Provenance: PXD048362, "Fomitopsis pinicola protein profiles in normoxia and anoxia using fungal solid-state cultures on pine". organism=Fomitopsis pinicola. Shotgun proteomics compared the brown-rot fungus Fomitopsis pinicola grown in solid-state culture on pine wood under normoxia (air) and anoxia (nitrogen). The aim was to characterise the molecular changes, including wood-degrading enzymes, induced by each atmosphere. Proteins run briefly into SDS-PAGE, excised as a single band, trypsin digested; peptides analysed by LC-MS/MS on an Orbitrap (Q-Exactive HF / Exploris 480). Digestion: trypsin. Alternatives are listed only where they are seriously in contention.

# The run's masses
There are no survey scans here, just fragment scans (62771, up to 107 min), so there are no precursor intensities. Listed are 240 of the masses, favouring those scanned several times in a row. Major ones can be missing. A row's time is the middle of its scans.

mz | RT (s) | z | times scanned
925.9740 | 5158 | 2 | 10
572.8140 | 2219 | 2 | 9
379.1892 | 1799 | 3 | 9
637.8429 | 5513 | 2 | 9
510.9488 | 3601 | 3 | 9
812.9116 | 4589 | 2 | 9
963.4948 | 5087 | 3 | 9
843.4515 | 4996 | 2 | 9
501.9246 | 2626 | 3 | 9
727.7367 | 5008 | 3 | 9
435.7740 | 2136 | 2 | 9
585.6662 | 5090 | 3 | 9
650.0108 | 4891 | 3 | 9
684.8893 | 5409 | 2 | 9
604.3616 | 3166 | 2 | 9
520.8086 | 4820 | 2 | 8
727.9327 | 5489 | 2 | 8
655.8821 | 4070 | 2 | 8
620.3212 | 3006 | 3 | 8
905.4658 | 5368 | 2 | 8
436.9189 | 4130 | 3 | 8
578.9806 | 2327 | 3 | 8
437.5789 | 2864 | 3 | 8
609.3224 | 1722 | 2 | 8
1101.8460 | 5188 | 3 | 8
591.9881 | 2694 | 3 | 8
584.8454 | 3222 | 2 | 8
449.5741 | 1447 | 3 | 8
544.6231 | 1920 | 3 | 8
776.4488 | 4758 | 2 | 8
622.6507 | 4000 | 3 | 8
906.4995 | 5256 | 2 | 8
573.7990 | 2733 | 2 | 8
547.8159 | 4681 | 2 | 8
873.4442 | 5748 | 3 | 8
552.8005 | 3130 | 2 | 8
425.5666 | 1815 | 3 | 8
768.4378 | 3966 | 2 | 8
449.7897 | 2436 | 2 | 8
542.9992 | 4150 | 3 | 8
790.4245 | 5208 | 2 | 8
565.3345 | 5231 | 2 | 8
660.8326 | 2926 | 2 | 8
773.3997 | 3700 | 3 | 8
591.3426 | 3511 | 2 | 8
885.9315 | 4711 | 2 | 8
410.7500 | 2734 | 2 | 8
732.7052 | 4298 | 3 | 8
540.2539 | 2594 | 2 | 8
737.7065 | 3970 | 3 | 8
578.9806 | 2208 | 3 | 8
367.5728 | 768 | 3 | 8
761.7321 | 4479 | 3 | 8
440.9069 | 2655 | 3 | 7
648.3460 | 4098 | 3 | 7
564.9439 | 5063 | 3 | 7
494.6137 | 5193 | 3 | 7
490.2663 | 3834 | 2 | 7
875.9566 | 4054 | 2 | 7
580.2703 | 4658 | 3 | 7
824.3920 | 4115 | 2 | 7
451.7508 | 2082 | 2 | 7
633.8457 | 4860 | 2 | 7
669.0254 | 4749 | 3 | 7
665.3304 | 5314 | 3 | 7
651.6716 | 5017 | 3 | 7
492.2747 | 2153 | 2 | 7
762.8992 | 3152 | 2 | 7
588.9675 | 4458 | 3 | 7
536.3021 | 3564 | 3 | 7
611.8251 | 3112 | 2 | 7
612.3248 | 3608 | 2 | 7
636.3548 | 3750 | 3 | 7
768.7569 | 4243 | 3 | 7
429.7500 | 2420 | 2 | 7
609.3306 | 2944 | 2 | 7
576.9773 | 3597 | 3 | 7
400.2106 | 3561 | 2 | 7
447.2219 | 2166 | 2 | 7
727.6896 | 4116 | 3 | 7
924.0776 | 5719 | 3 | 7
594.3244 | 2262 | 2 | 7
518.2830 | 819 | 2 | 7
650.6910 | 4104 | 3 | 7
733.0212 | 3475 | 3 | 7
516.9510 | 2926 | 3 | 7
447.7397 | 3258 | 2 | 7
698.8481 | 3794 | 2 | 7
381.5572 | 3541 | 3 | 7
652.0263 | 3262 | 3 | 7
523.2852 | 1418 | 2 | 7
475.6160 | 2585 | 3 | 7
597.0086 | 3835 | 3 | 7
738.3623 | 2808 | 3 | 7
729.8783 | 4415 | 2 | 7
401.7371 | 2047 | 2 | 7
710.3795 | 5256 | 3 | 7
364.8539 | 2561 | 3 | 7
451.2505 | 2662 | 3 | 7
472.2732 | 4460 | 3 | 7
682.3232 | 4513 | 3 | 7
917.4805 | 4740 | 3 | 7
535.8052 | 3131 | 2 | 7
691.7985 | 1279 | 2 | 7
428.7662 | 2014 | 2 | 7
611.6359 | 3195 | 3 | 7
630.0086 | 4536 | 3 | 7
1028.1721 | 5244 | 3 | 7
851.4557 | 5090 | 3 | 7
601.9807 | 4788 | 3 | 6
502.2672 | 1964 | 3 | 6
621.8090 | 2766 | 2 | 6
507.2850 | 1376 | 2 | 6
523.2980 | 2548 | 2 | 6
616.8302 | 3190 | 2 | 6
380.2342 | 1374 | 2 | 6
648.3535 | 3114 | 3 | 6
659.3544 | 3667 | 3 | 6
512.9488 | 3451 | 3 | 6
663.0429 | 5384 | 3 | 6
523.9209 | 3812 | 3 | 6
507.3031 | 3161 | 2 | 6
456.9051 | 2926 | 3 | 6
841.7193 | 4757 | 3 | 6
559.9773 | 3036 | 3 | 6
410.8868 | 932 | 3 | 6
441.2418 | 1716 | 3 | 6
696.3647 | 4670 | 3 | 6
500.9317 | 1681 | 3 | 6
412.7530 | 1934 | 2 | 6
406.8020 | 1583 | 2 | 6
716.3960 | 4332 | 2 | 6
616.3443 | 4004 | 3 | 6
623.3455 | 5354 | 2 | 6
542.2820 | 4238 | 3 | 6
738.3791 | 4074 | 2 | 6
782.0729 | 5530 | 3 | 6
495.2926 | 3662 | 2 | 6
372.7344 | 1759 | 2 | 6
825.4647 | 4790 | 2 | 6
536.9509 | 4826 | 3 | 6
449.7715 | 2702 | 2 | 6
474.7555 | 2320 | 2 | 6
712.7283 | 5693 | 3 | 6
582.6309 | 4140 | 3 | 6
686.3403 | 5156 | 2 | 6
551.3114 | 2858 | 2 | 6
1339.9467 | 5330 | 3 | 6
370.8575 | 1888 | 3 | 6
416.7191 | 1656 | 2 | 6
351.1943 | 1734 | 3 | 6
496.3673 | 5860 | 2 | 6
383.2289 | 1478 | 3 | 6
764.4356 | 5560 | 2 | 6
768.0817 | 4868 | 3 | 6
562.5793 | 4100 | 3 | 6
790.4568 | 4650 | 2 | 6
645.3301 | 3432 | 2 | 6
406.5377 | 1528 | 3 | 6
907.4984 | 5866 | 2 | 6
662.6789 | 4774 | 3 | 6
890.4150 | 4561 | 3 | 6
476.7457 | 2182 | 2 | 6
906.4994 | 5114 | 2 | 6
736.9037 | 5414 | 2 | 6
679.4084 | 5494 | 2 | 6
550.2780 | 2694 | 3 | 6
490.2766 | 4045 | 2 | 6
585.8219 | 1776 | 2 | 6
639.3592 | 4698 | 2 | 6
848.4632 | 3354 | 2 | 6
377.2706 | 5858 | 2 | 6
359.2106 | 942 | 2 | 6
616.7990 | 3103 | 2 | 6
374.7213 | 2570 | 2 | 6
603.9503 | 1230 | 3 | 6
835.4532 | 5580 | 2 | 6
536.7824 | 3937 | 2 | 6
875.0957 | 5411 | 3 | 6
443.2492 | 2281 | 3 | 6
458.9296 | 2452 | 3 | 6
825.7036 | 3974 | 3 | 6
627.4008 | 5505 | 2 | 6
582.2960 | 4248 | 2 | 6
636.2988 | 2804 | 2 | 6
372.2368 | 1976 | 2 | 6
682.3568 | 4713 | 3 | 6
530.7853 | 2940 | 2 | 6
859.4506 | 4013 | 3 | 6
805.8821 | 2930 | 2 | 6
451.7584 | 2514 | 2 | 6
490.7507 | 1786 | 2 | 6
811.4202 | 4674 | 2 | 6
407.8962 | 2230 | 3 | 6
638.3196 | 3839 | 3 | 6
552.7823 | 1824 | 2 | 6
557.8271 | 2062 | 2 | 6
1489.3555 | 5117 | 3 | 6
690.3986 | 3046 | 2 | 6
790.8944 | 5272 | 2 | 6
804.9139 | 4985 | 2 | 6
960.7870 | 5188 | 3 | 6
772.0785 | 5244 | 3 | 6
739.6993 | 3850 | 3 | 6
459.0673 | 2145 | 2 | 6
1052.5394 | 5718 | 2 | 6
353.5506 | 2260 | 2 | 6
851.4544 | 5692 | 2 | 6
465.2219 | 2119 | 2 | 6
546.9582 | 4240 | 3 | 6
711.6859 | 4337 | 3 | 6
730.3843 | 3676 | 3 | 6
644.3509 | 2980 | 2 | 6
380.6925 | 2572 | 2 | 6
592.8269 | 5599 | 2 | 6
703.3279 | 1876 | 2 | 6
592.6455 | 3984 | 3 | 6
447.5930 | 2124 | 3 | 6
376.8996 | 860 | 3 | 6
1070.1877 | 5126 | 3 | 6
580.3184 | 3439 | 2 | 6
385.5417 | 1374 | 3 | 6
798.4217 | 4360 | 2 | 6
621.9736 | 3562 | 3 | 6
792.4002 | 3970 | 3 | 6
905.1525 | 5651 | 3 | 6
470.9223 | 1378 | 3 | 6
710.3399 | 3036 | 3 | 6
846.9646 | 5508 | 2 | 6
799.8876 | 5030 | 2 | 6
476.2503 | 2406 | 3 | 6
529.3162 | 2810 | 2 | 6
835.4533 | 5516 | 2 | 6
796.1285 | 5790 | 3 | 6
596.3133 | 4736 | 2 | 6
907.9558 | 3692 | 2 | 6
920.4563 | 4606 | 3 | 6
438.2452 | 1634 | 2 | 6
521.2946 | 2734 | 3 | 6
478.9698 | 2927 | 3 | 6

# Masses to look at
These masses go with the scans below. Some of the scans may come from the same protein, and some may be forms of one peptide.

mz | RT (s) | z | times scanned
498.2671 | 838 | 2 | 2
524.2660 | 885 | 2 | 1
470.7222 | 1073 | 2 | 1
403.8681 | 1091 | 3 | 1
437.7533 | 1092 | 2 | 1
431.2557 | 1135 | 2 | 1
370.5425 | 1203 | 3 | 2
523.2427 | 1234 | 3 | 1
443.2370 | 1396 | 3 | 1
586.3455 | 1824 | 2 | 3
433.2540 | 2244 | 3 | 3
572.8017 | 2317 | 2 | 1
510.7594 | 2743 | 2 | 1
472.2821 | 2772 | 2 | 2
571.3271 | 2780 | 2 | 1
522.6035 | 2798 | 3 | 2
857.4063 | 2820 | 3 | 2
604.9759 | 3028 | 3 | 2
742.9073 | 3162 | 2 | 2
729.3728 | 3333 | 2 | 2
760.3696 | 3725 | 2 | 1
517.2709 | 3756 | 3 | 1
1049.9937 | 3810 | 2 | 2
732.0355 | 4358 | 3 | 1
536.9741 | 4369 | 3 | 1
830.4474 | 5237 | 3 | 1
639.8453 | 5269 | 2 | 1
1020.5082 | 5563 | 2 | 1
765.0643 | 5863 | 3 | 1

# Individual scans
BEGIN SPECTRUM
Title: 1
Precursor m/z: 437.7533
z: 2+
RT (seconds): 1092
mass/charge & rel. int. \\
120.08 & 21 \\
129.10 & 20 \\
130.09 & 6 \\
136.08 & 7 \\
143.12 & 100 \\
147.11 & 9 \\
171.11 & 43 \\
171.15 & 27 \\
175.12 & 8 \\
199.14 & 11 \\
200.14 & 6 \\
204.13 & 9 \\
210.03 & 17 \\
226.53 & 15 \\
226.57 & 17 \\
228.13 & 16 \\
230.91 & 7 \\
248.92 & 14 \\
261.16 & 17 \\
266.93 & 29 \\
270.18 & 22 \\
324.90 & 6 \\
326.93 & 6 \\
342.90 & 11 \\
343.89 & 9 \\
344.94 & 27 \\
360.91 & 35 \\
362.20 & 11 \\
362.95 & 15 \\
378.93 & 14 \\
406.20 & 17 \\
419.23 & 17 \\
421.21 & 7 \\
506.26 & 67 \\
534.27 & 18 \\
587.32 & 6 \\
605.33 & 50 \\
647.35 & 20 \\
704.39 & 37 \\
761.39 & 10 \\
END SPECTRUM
Fragment ions:
147.11 y1 +K
204.13 y2 +G
261.16 y3 +G
362.20 y4 +T
419.23 y5 +G
506.26 y6 +S
605.33 y7 +V
704.39 y8 +V
171.11 b2 +GI
270.18 b3 +V
129.10 y1-H2O
130.09 y1-NH3
587.32 y7-H2O
143.12 a2
171.15 internal VV-CO
199.14 internal VV
Peptide call: GIVVSGTGGK (high)

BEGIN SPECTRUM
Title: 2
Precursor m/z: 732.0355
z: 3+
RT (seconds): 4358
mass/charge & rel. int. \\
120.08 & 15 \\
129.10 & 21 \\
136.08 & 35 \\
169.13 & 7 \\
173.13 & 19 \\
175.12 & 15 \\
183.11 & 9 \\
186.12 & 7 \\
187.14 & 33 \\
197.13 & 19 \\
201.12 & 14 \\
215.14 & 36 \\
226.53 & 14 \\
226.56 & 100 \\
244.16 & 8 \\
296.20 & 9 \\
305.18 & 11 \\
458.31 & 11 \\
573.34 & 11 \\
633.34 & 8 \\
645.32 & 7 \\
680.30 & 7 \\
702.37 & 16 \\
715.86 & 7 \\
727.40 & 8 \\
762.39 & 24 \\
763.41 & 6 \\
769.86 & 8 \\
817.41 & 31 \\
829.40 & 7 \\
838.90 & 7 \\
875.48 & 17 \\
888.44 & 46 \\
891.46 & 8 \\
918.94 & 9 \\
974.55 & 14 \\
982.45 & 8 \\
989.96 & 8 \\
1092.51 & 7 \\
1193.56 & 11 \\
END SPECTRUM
Fragment ions:
175.12 y1 +R
458.31 y4 +ALV
573.34 y5 +D
702.37 y6 +E
817.41 y7 +D
888.44 y8 +A
186.12 b2 +GK
727.40 b7
1092.51 b10 +YSD
1193.56 b11 +T
645.32 b12-NH3++
136.08 Imm-Y
Peptide call: GKVDIDVYSDTLADEDALVR (high)

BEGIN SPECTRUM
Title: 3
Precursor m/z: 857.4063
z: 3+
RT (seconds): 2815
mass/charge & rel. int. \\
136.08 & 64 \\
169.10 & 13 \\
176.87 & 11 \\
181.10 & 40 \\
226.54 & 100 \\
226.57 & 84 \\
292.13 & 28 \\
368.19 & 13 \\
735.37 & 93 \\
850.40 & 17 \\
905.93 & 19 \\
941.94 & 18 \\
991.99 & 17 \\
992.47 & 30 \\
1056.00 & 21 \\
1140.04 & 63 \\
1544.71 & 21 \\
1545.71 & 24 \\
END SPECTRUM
Fragment ions:
735.37 y7
368.19 y7++
850.40 y8 +D
905.93 y17++
991.99 y19++ +TA
1056.00 y20++ +Q
1140.04 y22++ +PA
292.13 b2 +YQ
169.10 internal PA
136.08 Imm-Y
Peptide call: YQPAQTAGGNRGQEYVDPFTGASR (fairly high)

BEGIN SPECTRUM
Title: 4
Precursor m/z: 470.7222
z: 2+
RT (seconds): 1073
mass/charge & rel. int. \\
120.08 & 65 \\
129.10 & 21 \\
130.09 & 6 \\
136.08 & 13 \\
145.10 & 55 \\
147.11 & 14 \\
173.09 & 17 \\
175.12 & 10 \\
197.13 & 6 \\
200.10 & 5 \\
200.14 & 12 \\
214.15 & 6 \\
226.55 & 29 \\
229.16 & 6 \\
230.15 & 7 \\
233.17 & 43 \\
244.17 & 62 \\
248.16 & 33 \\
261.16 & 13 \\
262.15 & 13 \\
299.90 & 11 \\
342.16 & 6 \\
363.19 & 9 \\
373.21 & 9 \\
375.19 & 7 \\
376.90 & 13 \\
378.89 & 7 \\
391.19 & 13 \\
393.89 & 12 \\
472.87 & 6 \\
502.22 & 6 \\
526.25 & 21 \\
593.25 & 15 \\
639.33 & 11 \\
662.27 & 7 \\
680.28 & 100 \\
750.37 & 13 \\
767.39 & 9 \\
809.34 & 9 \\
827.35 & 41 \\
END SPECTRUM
Fragment ions:
175.12 y1 +R
262.15 y2 +S
391.19 y3 +E
593.25 y5 +SD
680.28 y6 +S
827.35 y7 +F
261.16 b2 +IF
662.27 y6-H2O
809.34 y7-H2O
233.17 a2
120.08 Imm-F
Peptide call: IFSSDESR (high)

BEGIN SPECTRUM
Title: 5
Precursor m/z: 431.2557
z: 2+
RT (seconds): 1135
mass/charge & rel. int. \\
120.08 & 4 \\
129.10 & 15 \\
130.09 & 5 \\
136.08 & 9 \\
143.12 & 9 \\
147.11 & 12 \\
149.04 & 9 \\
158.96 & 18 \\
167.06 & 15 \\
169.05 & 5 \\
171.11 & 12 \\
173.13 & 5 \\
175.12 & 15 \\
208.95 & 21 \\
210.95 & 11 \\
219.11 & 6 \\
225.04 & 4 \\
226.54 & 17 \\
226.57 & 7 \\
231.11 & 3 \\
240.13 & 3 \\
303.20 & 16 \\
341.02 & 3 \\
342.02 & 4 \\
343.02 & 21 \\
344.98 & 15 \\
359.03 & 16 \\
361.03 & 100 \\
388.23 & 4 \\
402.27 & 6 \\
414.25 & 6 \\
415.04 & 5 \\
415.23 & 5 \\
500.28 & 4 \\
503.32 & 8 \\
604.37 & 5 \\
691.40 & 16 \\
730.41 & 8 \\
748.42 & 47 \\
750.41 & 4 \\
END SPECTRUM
Fragment ions:
147.11 y1 +K
303.20 y3 +GV
402.27 y4 +V
503.32 y5 +T
604.37 y6 +T
691.40 y7 +S
748.42 y8 +G
171.11 b2 +LG
129.10 y1-H2O
130.09 y1-NH3
730.41 y8-H2O
240.13 b3-H2O
143.12 a2
Peptide call: LGSTTVGVK (high)

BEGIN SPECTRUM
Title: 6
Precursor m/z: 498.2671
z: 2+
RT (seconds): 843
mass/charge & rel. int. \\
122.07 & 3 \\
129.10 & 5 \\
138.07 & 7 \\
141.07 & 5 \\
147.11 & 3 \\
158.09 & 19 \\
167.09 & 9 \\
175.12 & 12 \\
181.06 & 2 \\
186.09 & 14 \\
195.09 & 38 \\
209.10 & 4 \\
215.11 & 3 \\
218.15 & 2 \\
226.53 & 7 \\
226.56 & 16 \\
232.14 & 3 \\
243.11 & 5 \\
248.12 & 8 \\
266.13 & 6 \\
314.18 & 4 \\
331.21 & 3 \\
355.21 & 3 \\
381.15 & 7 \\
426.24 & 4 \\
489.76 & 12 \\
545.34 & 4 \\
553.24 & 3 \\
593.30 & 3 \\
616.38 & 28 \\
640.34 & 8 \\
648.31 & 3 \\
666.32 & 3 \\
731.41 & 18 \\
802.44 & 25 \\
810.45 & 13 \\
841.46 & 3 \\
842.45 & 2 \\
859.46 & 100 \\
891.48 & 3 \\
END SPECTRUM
Fragment ions:
147.11 y1 +K
218.15 y2 +A
355.21 y3 +H
426.24 y4 +A
640.34 y6 +DV
810.45 y8 +GI
186.09 b2 +NA
243.11 b3 +G
129.10 y1-H2O
158.09 a2
215.11 a3
489.76 parent-NH3++
Peptide call: NAGIDVAHAK (high)
Probably co-isolated: HGADATIVGR [z=2] - y1 175.12, b2 195.09, y2 232.14, b3 266.13, y3 331.21, b4 381.15, y5 545.34, b6 553.24, y6 616.38, b7 666.32, y7 731.41, y8 802.44, y9 859.46

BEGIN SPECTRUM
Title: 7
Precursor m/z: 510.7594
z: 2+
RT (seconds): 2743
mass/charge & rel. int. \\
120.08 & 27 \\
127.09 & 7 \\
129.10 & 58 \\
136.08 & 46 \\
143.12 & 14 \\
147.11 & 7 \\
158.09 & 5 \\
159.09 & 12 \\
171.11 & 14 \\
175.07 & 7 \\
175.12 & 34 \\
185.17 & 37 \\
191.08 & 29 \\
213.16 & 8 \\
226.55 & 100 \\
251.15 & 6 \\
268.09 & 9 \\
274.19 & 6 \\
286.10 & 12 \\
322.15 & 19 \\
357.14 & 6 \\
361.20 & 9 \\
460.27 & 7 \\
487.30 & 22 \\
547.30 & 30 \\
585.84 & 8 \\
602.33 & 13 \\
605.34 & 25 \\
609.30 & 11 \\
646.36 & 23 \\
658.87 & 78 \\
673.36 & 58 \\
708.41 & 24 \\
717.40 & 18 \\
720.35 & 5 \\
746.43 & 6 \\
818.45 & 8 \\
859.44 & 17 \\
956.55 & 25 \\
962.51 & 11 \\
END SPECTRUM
Fragment ions:
175.12 y1 +R
274.19 y2 +V
460.27 y3 +W
547.30 y4 +S
646.36 y5 +V
717.40 y6 +A
818.45 y7 +T
158.09 y1-NH3
286.10 b3-H2O
357.14 b4-H2O
175.07 a2
159.09 Imm-W
Peptide call: DSTAVSWVR (high)
Probably co-isolated: YWADLQAR [z=2] - y4 487.30, y5 602.33, y6 673.36, y7 859.44

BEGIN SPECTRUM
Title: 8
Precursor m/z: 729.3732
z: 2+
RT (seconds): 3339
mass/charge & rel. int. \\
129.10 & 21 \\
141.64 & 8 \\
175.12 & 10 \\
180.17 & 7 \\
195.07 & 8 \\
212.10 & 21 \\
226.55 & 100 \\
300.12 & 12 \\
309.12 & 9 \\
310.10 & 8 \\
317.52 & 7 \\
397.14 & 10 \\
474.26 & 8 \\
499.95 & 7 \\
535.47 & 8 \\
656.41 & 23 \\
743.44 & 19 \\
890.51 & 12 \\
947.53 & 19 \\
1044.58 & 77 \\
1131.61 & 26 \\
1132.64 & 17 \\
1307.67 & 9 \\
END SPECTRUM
Fragment ions:
175.12 y1 +R
656.41 y6
743.44 y7 +S
890.51 y8 +F
947.53 y9 +G
1044.58 y10 +P
1131.61 y11 +S
212.10 b2 +NP
195.07 b2-NH3
309.12 b3-H2O
310.10 b3-NH3
397.14 b4-NH3
300.12 internal PDS
Peptide call: NPDSPGFSPAVTLR (high)

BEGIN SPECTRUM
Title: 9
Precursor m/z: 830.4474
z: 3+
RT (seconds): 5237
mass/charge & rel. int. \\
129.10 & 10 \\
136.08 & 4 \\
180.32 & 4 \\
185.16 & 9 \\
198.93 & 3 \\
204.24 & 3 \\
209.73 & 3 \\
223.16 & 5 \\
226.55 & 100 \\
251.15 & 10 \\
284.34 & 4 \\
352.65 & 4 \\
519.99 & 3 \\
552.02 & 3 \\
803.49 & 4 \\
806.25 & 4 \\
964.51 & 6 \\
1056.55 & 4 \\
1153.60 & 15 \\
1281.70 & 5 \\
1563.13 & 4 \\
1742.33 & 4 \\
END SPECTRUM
Fragment ions:
1056.55 y9
1153.60 y10 +P
1281.70 y11 +K
251.15 b2 +HL
964.51 b9
223.16 a2
Peptide call: HLITAADLELMKPTAFFINTSR (low)

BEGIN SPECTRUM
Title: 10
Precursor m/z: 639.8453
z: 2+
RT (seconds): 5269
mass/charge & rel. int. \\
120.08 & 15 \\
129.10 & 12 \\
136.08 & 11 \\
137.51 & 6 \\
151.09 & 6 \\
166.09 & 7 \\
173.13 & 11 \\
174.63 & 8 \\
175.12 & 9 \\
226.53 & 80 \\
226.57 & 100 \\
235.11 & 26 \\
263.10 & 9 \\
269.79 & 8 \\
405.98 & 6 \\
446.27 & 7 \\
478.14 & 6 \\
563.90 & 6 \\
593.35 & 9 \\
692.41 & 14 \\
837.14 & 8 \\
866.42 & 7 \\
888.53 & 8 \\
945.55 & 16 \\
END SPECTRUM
Fragment ions:
175.12 y1 +R
446.27 y4 +LAS
593.35 y5 +F
692.41 y6 +V
888.53 y8 +PV
945.55 y9 +G
263.10 b2 +DF
235.11 a2
120.08 Imm-F
Peptide call: DFAGPVVFLASR (high)

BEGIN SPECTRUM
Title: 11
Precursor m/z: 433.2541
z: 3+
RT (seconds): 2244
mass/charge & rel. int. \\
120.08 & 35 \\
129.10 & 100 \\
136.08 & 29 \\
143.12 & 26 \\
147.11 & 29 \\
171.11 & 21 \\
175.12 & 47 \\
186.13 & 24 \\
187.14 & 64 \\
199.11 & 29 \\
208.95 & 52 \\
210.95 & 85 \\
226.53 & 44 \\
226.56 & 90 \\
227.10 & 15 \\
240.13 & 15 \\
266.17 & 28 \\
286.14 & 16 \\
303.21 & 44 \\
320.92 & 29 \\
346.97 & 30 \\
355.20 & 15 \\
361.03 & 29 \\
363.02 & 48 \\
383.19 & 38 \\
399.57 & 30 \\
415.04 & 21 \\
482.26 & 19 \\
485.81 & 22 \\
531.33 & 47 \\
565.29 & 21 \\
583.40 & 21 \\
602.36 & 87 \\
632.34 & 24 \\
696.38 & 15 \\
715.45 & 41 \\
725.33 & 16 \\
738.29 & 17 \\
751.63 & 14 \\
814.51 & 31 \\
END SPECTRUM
Fragment ions:
175.12 y1 +R
303.21 y2 +K
531.33 y4 +VE
266.17 y4++
602.36 y5 +A
715.45 y6 +L
814.51 y7 +V
485.81 y9++ +GV
399.57 y11+++ +PE
199.11 b2 +TP
565.29 b6-H2O
171.11 a2
286.14 internal EGV
383.19 internal PEGV
482.26 internal PEGVV
Peptide call: TPEGVVLAVEKR (high)

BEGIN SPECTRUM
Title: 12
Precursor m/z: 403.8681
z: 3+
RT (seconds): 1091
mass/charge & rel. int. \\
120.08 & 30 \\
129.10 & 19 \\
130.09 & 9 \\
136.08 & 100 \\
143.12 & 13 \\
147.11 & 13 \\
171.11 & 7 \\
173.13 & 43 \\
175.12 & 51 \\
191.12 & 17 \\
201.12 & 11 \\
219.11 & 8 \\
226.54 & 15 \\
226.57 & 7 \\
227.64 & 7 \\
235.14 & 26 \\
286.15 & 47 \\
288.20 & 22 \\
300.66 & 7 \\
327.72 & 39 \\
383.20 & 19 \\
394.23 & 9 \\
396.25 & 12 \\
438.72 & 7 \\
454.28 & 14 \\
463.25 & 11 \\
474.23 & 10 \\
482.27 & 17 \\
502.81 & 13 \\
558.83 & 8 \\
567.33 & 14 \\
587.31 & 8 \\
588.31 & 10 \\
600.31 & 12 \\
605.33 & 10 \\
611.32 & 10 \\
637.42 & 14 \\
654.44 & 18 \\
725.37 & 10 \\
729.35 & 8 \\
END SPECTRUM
Fragment ions:
147.11 y1 +K
463.25 y4 +TNT
600.31 y5 +H
300.66 y5++
729.35 y6 +E
438.72 y7++ +F
474.23 y8++ +A
129.10 y1-H2O
130.09 y1-NH3
235.14 a2
120.08 Imm-F
136.08 Imm-Y
Peptide call: YVAFEHTNTK (high)

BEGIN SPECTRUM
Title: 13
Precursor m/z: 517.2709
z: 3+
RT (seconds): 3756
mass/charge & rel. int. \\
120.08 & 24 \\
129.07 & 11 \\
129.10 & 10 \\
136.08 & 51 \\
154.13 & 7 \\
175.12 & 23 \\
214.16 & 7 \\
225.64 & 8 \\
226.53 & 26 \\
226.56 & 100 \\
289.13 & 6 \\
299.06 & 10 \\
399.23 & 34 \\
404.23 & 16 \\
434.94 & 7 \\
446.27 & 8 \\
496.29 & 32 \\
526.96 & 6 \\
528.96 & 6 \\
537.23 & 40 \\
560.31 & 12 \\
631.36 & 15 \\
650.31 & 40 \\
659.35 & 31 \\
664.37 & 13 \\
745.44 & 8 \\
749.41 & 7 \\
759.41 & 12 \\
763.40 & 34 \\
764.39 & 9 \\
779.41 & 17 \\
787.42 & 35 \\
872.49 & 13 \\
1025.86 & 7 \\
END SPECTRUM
Fragment ions:
175.12 y1 +R
537.23 y4 +C[Carbamidomethyl]AM
650.31 y5 +I
763.40 y6 +I
399.23 b3 +RLE
496.29 b4 +P
659.35 b5 +Y
787.42 b6 +Q
289.13 y2-NH3
631.36 a5
759.41 a6
136.08 Imm-Y
Peptide call: RLEPYQIIC[Carbamidomethyl]AMR (high)

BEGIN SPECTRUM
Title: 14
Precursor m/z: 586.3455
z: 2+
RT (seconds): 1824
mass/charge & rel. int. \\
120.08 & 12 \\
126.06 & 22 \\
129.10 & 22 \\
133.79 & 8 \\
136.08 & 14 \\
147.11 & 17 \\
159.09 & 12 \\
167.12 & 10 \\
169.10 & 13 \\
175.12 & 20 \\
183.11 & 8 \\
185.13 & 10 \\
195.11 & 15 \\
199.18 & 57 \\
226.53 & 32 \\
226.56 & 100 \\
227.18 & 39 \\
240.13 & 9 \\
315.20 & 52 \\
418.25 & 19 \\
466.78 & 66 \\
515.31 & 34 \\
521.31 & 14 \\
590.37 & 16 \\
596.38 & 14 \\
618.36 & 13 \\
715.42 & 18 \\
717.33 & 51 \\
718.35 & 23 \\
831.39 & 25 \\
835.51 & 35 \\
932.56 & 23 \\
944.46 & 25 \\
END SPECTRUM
Fragment ions:
147.11 y1 +K
315.20 y3 +PA
596.38 y6 +PAI
835.51 y9 +PAA
418.25 y9++
932.56 y10 +P
466.78 y10++
515.31 y11++ +P
240.13 b3 +AAP
129.10 y1-H2O
521.31 internal PAAPAI
Peptide call: AAPPPAAPAIPAK (high)

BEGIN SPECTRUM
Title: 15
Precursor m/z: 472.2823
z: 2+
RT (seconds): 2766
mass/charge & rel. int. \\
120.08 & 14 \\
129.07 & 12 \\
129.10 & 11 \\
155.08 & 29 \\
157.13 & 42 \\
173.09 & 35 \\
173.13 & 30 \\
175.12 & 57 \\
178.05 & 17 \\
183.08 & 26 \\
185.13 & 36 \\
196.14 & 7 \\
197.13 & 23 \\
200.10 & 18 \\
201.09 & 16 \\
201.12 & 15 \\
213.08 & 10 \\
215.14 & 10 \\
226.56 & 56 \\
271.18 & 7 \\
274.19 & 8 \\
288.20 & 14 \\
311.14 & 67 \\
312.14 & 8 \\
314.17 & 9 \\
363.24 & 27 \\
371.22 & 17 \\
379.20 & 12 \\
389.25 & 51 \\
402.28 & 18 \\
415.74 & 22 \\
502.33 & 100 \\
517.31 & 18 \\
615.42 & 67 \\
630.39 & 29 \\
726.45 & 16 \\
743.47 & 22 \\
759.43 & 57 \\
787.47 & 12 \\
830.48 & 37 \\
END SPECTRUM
Fragment ions:
175.12 y1 +R
288.20 y2 +L
389.25 y3 +T
502.33 y4 +L
615.42 y5 +I
743.47 y6 +Q
201.09 b2 +EA
271.18 y2-NH3
726.45 y6-NH3
363.24 y6-H2O++
183.08 b2-H2O
311.14 b3-H2O
173.09 a2
197.13 internal LT-H2O
200.10 internal AQ
215.14 internal LT
Peptide call: EAQILTLR (high)

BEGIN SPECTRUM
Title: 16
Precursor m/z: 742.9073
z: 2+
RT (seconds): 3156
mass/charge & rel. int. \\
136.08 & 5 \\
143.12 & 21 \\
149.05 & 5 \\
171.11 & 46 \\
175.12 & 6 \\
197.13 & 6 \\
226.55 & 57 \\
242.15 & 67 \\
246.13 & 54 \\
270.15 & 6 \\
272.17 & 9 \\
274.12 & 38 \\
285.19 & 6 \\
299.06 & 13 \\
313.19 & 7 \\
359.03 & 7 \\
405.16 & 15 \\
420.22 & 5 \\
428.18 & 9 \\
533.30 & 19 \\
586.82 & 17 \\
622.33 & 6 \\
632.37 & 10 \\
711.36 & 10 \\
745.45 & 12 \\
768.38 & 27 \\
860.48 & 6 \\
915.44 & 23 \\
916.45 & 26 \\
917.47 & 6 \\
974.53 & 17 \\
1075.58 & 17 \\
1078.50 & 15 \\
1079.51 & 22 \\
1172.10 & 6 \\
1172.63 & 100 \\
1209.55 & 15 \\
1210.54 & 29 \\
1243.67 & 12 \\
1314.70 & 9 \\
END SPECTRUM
Fragment ions:
175.12 y1 +R
420.22 y4 +SAS
533.30 y5 +L
632.37 y6 +V
745.45 y7 +L
860.48 y8 +D
974.53 y9 +N
1075.58 y10 +T
1172.63 y11 +P
586.82 y11++
1243.67 y12 +A
1314.70 y13 +A
171.11 b2 +AV
242.15 b3 +A
313.19 b4 +A
143.12 a2
285.19 a4
270.15 internal APT
428.18 internal PTND
Peptide call: AVAAPTNDLVLSASR (high)
Probably co-isolated: C[Carbamidomethyl]IMYFGPNNNPR [z=2] - y2 272.17, b2 274.12, b3 405.16, y6 711.36, y7 768.38, y8 915.44, y9 1078.50, y10 1209.55

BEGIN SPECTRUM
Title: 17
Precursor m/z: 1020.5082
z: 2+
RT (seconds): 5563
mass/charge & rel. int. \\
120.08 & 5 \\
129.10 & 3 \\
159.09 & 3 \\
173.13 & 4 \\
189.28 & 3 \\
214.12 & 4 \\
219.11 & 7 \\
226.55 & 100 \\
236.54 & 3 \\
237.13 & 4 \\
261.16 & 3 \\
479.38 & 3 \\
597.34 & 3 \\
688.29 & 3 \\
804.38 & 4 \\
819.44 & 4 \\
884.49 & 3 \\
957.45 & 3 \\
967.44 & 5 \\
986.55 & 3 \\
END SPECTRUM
Fragment ions:
804.38 y7
967.44 y8 +Y
219.11 b2 +AF
129.10 y1-H2O
120.08 Imm-F
159.09 Imm-W
Peptide call: AFVNALQDTLYGDEAWVK (low)

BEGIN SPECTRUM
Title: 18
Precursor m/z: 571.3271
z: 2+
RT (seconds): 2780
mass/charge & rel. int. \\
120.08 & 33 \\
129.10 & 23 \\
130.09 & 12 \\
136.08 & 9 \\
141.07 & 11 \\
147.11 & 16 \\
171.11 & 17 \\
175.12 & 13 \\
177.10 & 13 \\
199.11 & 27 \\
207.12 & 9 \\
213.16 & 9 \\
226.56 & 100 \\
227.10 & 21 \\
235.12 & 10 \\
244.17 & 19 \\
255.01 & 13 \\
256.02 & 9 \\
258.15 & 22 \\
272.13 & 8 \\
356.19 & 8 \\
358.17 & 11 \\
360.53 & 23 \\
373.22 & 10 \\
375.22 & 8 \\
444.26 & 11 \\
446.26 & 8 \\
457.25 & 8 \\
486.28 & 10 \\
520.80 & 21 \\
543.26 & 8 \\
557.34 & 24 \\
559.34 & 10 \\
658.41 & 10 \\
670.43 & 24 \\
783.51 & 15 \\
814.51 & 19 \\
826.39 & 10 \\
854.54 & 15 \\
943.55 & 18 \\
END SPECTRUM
Relative to scan 11, the neutral mass is about 156.10 Da lighter. Recurring here: that scan's b2. Moved by the same mass: that scan's y2 to 147.11 (y1 here), y4 to 375.22 (y3 here), y5 to 446.26 (y4 here), y6 to 559.34 (y5 here), y7 to 658.41 (y6 here).
Fragment ions:
147.11 y1 +K
375.22 y3 +VE
446.26 y4 +A
559.34 y5 +L
658.41 y6 +V
814.51 y8 +GV
943.55 y9 +E
520.80 y10++ +P
199.11 b2 +TP
129.10 y1-H2O
130.09 y1-NH3
258.15 y2-H2O
171.11 a2
Peptide call: TPEGVVLAVEK (high)
Probably co-isolated: GTQALILAPTR [z=2] - y1 175.12, b4 358.17, y3 373.22, y4 444.26, y5 557.34, y6 670.43, y7 783.51, y8 854.54

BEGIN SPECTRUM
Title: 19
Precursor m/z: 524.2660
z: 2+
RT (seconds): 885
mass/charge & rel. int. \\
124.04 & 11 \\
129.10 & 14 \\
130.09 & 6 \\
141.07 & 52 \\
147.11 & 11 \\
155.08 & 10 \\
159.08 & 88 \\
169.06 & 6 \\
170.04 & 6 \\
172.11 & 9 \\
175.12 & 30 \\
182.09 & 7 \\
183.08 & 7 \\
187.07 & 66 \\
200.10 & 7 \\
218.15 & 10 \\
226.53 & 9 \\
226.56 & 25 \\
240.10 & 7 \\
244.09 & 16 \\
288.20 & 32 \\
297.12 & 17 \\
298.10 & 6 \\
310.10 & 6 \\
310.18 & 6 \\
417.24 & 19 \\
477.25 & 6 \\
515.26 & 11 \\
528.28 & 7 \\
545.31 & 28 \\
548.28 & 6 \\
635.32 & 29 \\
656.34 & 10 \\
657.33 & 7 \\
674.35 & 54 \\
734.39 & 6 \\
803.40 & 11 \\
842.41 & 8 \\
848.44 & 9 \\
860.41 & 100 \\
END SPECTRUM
Fragment ions:
147.11 y1 +K
218.15 y2 +A
477.25 y4 +MQ
548.28 y5 +A
635.32 y6 +S
734.39 y7 +V
848.44 y8 +N
200.10 b2 +QA
129.10 y1-H2O
130.09 y1-NH3
182.09 b2-H2O
183.08 b2-NH3
297.12 b3-NH3
172.11 a2
515.26 parent-H2O++
Peptide call: QANVSAMQAK (high)
Probably co-isolated: GEGEEQELR [z=2] - y1 175.12, b2 187.07, b3 244.09, y2 288.20, y3 417.24, y4 545.31, y5 674.35, y6 803.40, y7 860.41

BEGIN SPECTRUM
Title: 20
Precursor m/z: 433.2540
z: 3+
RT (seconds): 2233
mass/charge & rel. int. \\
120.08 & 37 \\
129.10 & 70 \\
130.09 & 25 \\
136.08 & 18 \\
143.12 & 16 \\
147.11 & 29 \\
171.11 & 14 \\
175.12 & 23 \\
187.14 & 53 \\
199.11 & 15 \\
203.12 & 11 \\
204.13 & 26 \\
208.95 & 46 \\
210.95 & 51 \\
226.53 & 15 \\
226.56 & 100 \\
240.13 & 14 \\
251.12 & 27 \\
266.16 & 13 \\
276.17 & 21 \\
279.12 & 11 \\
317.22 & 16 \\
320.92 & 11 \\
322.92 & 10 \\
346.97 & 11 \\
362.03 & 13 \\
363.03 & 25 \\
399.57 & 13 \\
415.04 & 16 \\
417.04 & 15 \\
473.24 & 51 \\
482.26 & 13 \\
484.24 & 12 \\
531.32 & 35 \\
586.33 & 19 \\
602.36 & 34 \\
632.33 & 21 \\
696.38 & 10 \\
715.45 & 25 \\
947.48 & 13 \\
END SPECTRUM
Same precursor as scan 11 and at about the same time. The peaks in common include that scan's b2, y1, y4, y4++, y5, y6 and y11+++.
Fragment ions:
175.12 y1 +R
531.32 y4 +VEK
266.16 y4++
602.36 y5 +A
715.45 y6 +L
399.57 y11+++
199.11 b2 +TP
484.24 b5 +EGV
696.38 b7 +VL
171.11 a2
Peptide call: TPEGVVLAVEKR (high)

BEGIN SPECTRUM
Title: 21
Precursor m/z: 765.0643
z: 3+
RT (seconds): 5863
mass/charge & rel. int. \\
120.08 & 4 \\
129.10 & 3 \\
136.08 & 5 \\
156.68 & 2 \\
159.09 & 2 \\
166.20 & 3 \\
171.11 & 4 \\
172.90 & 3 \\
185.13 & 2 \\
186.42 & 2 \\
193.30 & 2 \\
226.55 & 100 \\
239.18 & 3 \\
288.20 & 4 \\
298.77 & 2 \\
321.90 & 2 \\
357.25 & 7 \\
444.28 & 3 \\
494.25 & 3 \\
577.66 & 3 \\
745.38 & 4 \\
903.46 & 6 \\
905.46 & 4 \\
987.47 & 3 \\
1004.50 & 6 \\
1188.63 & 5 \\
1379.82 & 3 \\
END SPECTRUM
Fragment ions:
357.25 y3 +PLK
444.28 y4 +S
745.38 y6 +DW
903.46 y8 +SA
1004.50 y9 +T
1188.63 y11 +AL
171.11 b2 +VA
129.10 y1-H2O
494.25 y9-NH3++
987.47 b9-H2O
136.08 Imm-Y
159.09 Imm-W
Peptide call: VAILDDYQSVALTSADWSPLK with an M+1 precursor (fairly high)

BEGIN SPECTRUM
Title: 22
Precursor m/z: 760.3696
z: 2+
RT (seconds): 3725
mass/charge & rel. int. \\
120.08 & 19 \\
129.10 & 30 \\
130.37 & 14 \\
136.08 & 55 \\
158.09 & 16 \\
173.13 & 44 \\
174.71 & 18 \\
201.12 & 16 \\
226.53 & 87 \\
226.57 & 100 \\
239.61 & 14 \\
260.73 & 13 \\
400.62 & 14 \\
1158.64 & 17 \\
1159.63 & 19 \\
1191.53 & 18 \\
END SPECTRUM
Fragment ions:
1191.53 y10
201.12 b2 +TV
129.10 y1-H2O
173.13 a2
Peptide call: TVQC[Carbamidomethyl]DLEDLEAVK (low)

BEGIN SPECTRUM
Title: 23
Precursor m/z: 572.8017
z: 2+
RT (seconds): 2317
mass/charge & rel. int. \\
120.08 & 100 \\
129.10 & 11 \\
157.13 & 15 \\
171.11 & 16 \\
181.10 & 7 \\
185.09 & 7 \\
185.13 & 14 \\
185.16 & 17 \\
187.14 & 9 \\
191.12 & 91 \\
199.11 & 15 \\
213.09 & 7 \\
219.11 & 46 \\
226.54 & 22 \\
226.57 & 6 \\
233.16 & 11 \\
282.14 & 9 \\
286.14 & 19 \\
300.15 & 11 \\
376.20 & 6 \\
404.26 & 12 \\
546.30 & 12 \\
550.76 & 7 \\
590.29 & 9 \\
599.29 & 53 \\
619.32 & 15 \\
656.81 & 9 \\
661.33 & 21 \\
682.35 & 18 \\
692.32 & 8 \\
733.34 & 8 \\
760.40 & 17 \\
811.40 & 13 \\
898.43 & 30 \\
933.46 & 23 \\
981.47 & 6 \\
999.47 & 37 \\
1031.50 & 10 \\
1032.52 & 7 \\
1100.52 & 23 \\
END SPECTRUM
Fragment ions:
376.20 y4
546.30 y6 +AV
661.33 y7 +D
760.40 y8 +V
1031.50 y11 +GDV
171.11 b2 +IG
286.14 b3 +D
Peptide call: IGDVVDAVGSGR (high)

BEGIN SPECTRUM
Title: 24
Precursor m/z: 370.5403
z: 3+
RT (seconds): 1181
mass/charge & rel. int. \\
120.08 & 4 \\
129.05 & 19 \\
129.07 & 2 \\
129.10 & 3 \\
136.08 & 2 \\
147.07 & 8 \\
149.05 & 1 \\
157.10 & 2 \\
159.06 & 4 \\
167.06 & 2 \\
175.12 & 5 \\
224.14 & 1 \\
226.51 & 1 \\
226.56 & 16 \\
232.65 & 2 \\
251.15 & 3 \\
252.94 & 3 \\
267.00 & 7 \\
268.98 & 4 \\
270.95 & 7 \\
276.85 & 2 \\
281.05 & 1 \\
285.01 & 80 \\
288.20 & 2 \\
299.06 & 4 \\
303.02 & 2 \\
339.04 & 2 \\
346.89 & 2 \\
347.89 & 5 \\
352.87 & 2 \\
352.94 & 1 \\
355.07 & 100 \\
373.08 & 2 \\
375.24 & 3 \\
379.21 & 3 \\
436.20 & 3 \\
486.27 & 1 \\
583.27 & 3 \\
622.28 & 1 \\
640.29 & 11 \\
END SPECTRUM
Fragment ions:
175.12 y1 +R
288.20 y2 +L
375.24 y3 +S
251.15 b2 +LH
379.21 b3 +Q
486.27 y4-NH3
Peptide call: LHQIDQSLR (fairly high)

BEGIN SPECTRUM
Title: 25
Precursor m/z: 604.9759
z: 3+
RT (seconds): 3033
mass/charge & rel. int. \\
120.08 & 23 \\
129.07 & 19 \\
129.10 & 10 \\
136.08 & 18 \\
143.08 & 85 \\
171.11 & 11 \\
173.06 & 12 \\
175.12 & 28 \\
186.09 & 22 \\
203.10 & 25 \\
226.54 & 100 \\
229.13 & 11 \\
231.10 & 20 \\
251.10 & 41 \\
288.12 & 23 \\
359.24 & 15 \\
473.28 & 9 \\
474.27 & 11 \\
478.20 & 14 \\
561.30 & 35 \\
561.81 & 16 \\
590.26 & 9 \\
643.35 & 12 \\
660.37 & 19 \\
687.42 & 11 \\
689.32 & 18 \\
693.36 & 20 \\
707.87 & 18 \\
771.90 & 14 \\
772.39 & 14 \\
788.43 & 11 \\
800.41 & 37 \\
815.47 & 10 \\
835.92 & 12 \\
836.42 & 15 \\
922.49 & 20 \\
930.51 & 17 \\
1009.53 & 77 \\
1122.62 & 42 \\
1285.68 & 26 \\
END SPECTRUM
Fragment ions:
175.12 y1 +R
693.36 y5
922.49 y7 +TK
1009.53 y8 +S
1122.62 y9 +I
561.81 y9++
1285.68 y10 +Y
643.35 y10++
707.87 y11++ +E
771.90 y13++ +GA
800.41 y14++ +G
835.92 y15++ +A
143.08 b2 +AA
129.07 internal AG
186.09 internal AGG
120.08 Imm-F
136.08 Imm-Y
836.42 y15++ 13C
Peptide call: AAAGGAEYISTKEELFR (high)

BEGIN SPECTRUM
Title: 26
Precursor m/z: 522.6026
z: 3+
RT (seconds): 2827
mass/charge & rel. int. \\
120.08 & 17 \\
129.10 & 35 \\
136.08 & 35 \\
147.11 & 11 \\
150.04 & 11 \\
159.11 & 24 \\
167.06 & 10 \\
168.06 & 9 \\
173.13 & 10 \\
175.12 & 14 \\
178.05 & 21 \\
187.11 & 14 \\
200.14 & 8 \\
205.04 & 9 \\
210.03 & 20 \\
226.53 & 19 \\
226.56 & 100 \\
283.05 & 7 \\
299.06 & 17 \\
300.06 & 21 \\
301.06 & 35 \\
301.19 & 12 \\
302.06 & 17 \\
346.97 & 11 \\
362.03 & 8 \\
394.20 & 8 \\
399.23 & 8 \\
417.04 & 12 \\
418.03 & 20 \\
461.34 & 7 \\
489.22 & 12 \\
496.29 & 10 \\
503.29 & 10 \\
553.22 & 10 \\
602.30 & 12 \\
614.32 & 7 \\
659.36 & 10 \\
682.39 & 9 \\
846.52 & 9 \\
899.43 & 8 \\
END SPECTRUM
Against scan 13, this peptide measures about 16.00 Da heavier. The peaks in common include that scan's b3, b4, b5 and y1. Moved by the same mass: that scan's y4 to 553.22.
Fragment ions:
175.12 y1 +R
553.22 y4 +C[Carbamidomethyl]AM[Oxidation]
399.23 b3 +RLE
496.29 b4 +P
659.36 b5 +Y
489.22 y4-CH4SO
614.32 b10-NH3++
136.08 Imm-Y
Peptide call: RLEPYQIIC[Carbamidomethyl]AM[Oxidation]R (fairly high)

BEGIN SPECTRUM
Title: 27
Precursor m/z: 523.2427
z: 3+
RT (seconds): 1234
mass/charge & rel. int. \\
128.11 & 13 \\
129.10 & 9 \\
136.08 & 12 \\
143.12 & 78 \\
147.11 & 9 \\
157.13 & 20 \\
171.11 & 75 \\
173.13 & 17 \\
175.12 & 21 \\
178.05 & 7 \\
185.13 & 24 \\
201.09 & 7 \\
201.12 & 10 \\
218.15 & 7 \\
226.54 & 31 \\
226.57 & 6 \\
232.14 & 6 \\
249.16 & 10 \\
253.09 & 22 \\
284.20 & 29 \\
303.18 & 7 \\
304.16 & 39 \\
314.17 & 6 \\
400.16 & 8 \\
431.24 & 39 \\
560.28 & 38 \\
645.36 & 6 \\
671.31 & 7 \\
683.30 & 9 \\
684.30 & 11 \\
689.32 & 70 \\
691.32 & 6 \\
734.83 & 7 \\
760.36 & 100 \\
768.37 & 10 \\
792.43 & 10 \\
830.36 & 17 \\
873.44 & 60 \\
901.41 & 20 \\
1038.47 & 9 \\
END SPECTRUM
Fragment ions:
175.12 y1 +R
304.16 y2 +E
683.30 y5 +TYD
830.36 y6 +F
901.41 y7 +A
1038.47 y8 +H
684.30 y11++ +SQN
734.83 y12++ +T
201.12 b2 +VT
173.13 a2
136.08 Imm-Y
Peptide call: VTSQNHAFTYDER (high)
Probably co-isolated: AVLAEEGAAGR [z=2] - b2 171.11, y2 232.14, b3 284.20, y3 303.18, y5 431.24, y6 560.28, y7 689.32, y8 760.36, y9 873.44

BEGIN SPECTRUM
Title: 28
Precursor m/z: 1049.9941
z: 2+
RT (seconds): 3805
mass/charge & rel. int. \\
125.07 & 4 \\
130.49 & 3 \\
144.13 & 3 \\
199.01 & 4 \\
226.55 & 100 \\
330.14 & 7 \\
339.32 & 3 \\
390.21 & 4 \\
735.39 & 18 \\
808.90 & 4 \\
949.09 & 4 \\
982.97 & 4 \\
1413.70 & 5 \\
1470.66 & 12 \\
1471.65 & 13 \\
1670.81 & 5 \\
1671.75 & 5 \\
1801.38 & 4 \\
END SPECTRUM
Fragment ions:
390.21 y4
735.39 y7 +PFT
1470.66 y15
1670.81 y17 +SL
330.14 b4
1471.65 y15 13C
Peptide call: NTGGVSLGGGAQYSDPFTGASR (low)

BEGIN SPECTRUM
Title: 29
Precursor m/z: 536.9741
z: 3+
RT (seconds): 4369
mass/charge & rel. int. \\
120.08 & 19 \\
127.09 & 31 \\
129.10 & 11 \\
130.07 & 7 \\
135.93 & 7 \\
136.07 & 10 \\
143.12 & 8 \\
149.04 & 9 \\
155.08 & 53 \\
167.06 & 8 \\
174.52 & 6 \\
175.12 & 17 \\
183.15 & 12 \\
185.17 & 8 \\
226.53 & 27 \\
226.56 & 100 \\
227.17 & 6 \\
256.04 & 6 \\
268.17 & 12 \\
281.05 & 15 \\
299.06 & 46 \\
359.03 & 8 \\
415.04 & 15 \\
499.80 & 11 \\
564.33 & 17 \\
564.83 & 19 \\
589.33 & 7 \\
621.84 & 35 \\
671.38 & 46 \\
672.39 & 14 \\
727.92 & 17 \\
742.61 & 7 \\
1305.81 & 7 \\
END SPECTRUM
Fragment ions:
175.12 y1 +R
499.80 y9++
564.33 y10++ +E
621.84 y11++ +D
671.38 y12++ +V
727.92 y13++ +I
155.08 b2 +GP
268.17 b3 +I
127.09 a2
564.83 y10++ 13C
Peptide call: GPIVDEGALVDVLRR (fairly high)

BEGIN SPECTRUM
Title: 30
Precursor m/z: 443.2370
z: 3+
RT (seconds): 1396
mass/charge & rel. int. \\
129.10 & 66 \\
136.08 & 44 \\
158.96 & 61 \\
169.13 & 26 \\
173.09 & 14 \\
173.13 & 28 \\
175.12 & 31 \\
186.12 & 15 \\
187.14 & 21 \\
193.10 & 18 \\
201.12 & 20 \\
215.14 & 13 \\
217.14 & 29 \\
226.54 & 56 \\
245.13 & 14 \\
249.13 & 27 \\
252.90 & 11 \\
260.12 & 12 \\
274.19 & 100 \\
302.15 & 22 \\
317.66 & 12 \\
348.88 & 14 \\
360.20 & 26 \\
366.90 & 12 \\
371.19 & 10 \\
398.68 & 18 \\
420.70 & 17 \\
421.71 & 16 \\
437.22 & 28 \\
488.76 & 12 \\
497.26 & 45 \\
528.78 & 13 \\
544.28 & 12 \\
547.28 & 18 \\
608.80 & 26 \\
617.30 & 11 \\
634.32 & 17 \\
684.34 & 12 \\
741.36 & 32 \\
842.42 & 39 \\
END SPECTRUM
Fragment ions:
175.12 y1 +R
274.19 y2 +V
547.28 y5 +SAD
684.34 y6 +H
741.36 y7 +G
371.19 y7++
842.42 y8 +T
421.71 y8++
528.78 y10++ +TL
201.12 b2 +LS
173.13 a2
260.12 internal SAT
Peptide call: LSATLTGHSADVR (high)

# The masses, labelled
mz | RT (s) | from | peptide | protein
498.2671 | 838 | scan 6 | NAGIDVAHAK | D-isomer specific 2-hydroxyacid dehydrogenase NAD-binding domain-containing protein (S8EL00)
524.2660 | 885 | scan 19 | QANVSAMQAK | Phospholipase A-2-activating protein (S8E0D1)
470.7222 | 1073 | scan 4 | IFSSDESR | Phospholipase A-2-activating protein (S8E0D1)
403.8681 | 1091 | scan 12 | YVAFEHTNTK | D-isomer specific 2-hydroxyacid dehydrogenase NAD-binding domain-containing protein (S8EL00)
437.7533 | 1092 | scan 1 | GIVVSGTGGK | D-isomer specific 2-hydroxyacid dehydrogenase NAD-binding domain-containing protein (S8EL00)
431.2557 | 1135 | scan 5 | LGSTTVGVK | Proteasome subunit alpha type (S8EFK8)
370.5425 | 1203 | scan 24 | LHQIDQSLR | Phospholipase A-2-activating protein (S8E0D1)
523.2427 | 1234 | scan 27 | VTSQNHAFTYDER | Proteasome subunit alpha type (S8EFK8)
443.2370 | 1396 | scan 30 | LSATLTGHSADVR | Phospholipase A-2-activating protein (S8E0D1)
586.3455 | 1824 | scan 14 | AAPPPAAPAIPAK | Phospholipase A-2-activating protein (S8E0D1)
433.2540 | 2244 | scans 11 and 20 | TPEGVVLAVEKR | Proteasome subunit alpha type (S8EFK8)
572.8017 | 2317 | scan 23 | IGDVVDAVGSGR | Phospholipase A-2-activating protein (S8E0D1)
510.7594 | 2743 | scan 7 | DSTAVSWVR | Phospholipase A-2-activating protein (S8E0D1)
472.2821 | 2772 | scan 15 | EAQILTLR | Proteasome subunit alpha type (S8EFK8)
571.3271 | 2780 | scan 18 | TPEGVVLAVEK | Proteasome subunit alpha type (S8EFK8)
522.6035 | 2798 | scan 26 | RLEPYQIIC[Carbamidomethyl]AM[Oxidation]R | D-isomer specific 2-hydroxyacid dehydrogenase NAD-binding domain-containing protein (S8EL00)
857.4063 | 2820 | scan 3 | YQPAQTAGGNRGQEYVDPFTGASR | Phospholipase A-2-activating protein (S8E0D1)
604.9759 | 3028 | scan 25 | AAAGGAEYISTKEELFR | D-isomer specific 2-hydroxyacid dehydrogenase NAD-binding domain-containing protein (S8EL00)
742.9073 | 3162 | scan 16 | AVAAPTNDLVLSASR | Phospholipase A-2-activating protein (S8E0D1)
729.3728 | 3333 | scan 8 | NPDSPGFSPAVTLR | Phospholipase A-2-activating protein (S8E0D1)
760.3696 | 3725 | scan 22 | TVQC[Carbamidomethyl]DLEDLEAVK (uncertain) | NAD-binding protein (S8EAW5), if the peptide is right
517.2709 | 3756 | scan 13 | RLEPYQIIC[Carbamidomethyl]AMR | D-isomer specific 2-hydroxyacid dehydrogenase NAD-binding domain-containing protein (S8EL00)
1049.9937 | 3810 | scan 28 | NTGGVSLGGGAQYSDPFTGASR (uncertain) | Phospholipase A-2-activating protein (S8E0D1), if the peptide is right
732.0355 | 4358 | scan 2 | GKVDIDVYSDTLADEDALVR | D-isomer specific 2-hydroxyacid dehydrogenase NAD-binding domain-containing protein (S8EL00)
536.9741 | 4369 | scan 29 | GPIVDEGALVDVLRR | D-isomer specific 2-hydroxyacid dehydrogenase NAD-binding domain-containing protein (S8EL00)
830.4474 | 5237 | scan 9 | HLITAADLELMKPTAFFINTSR (uncertain) | D-isomer specific 2-hydroxyacid dehydrogenase NAD-binding domain-containing protein (S8EL00), if the peptide is right
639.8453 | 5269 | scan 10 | DFAGPVVFLASR | NAD-binding protein (S8EAW5)
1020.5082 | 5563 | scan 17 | AFVNALQDTLYGDEAWVK (uncertain) | Phospholipase A-2-activating protein (S8E0D1), if the peptide is right
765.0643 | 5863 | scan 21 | VAILDDYQSVALTSADWSPLK with an M+1 precursor | D-isomer specific 2-hydroxyacid dehydrogenase NAD-binding domain-containing protein (S8EL00)

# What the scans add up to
- Scans 1, 2, 6, 12, 13, 21, 25, 26 and 29: 8 peptides of D-isomer specific 2-hydroxyacid dehydrogenase NAD-binding domain-containing protein (FOMPIDRAFT_51222, S8EL00, Fomitopsis schrenkii). These scans cover residues 9-61, 87-96, 99-108, 126-135, 189-205 and 244-258 of its 305 residues. Scan 9 may belong here too.
- Scans 3, 4, 7, 8, 14, 16, 19, 23, 24 and 30: 10 peptides of Phospholipase A-2-activating protein (FOMPIDRAFT_1038034, S8E0D1, Fomitopsis schrenkii). These scans cover residues 5-55, 289-296, 368-379, 463-486, 522-534 and 546-564 of its 827 residues. Scans 17 and 28 may belong here too.
- Scans 5, 11, 15, 18, 20 and 27: 5 peptides of Proteasome subunit alpha type (FOMPIDRAFT_1022034, S8EFK8, Fomitopsis schrenkii). These scans cover residues 33-53, 94-106 and 194-201 of its 242 residues.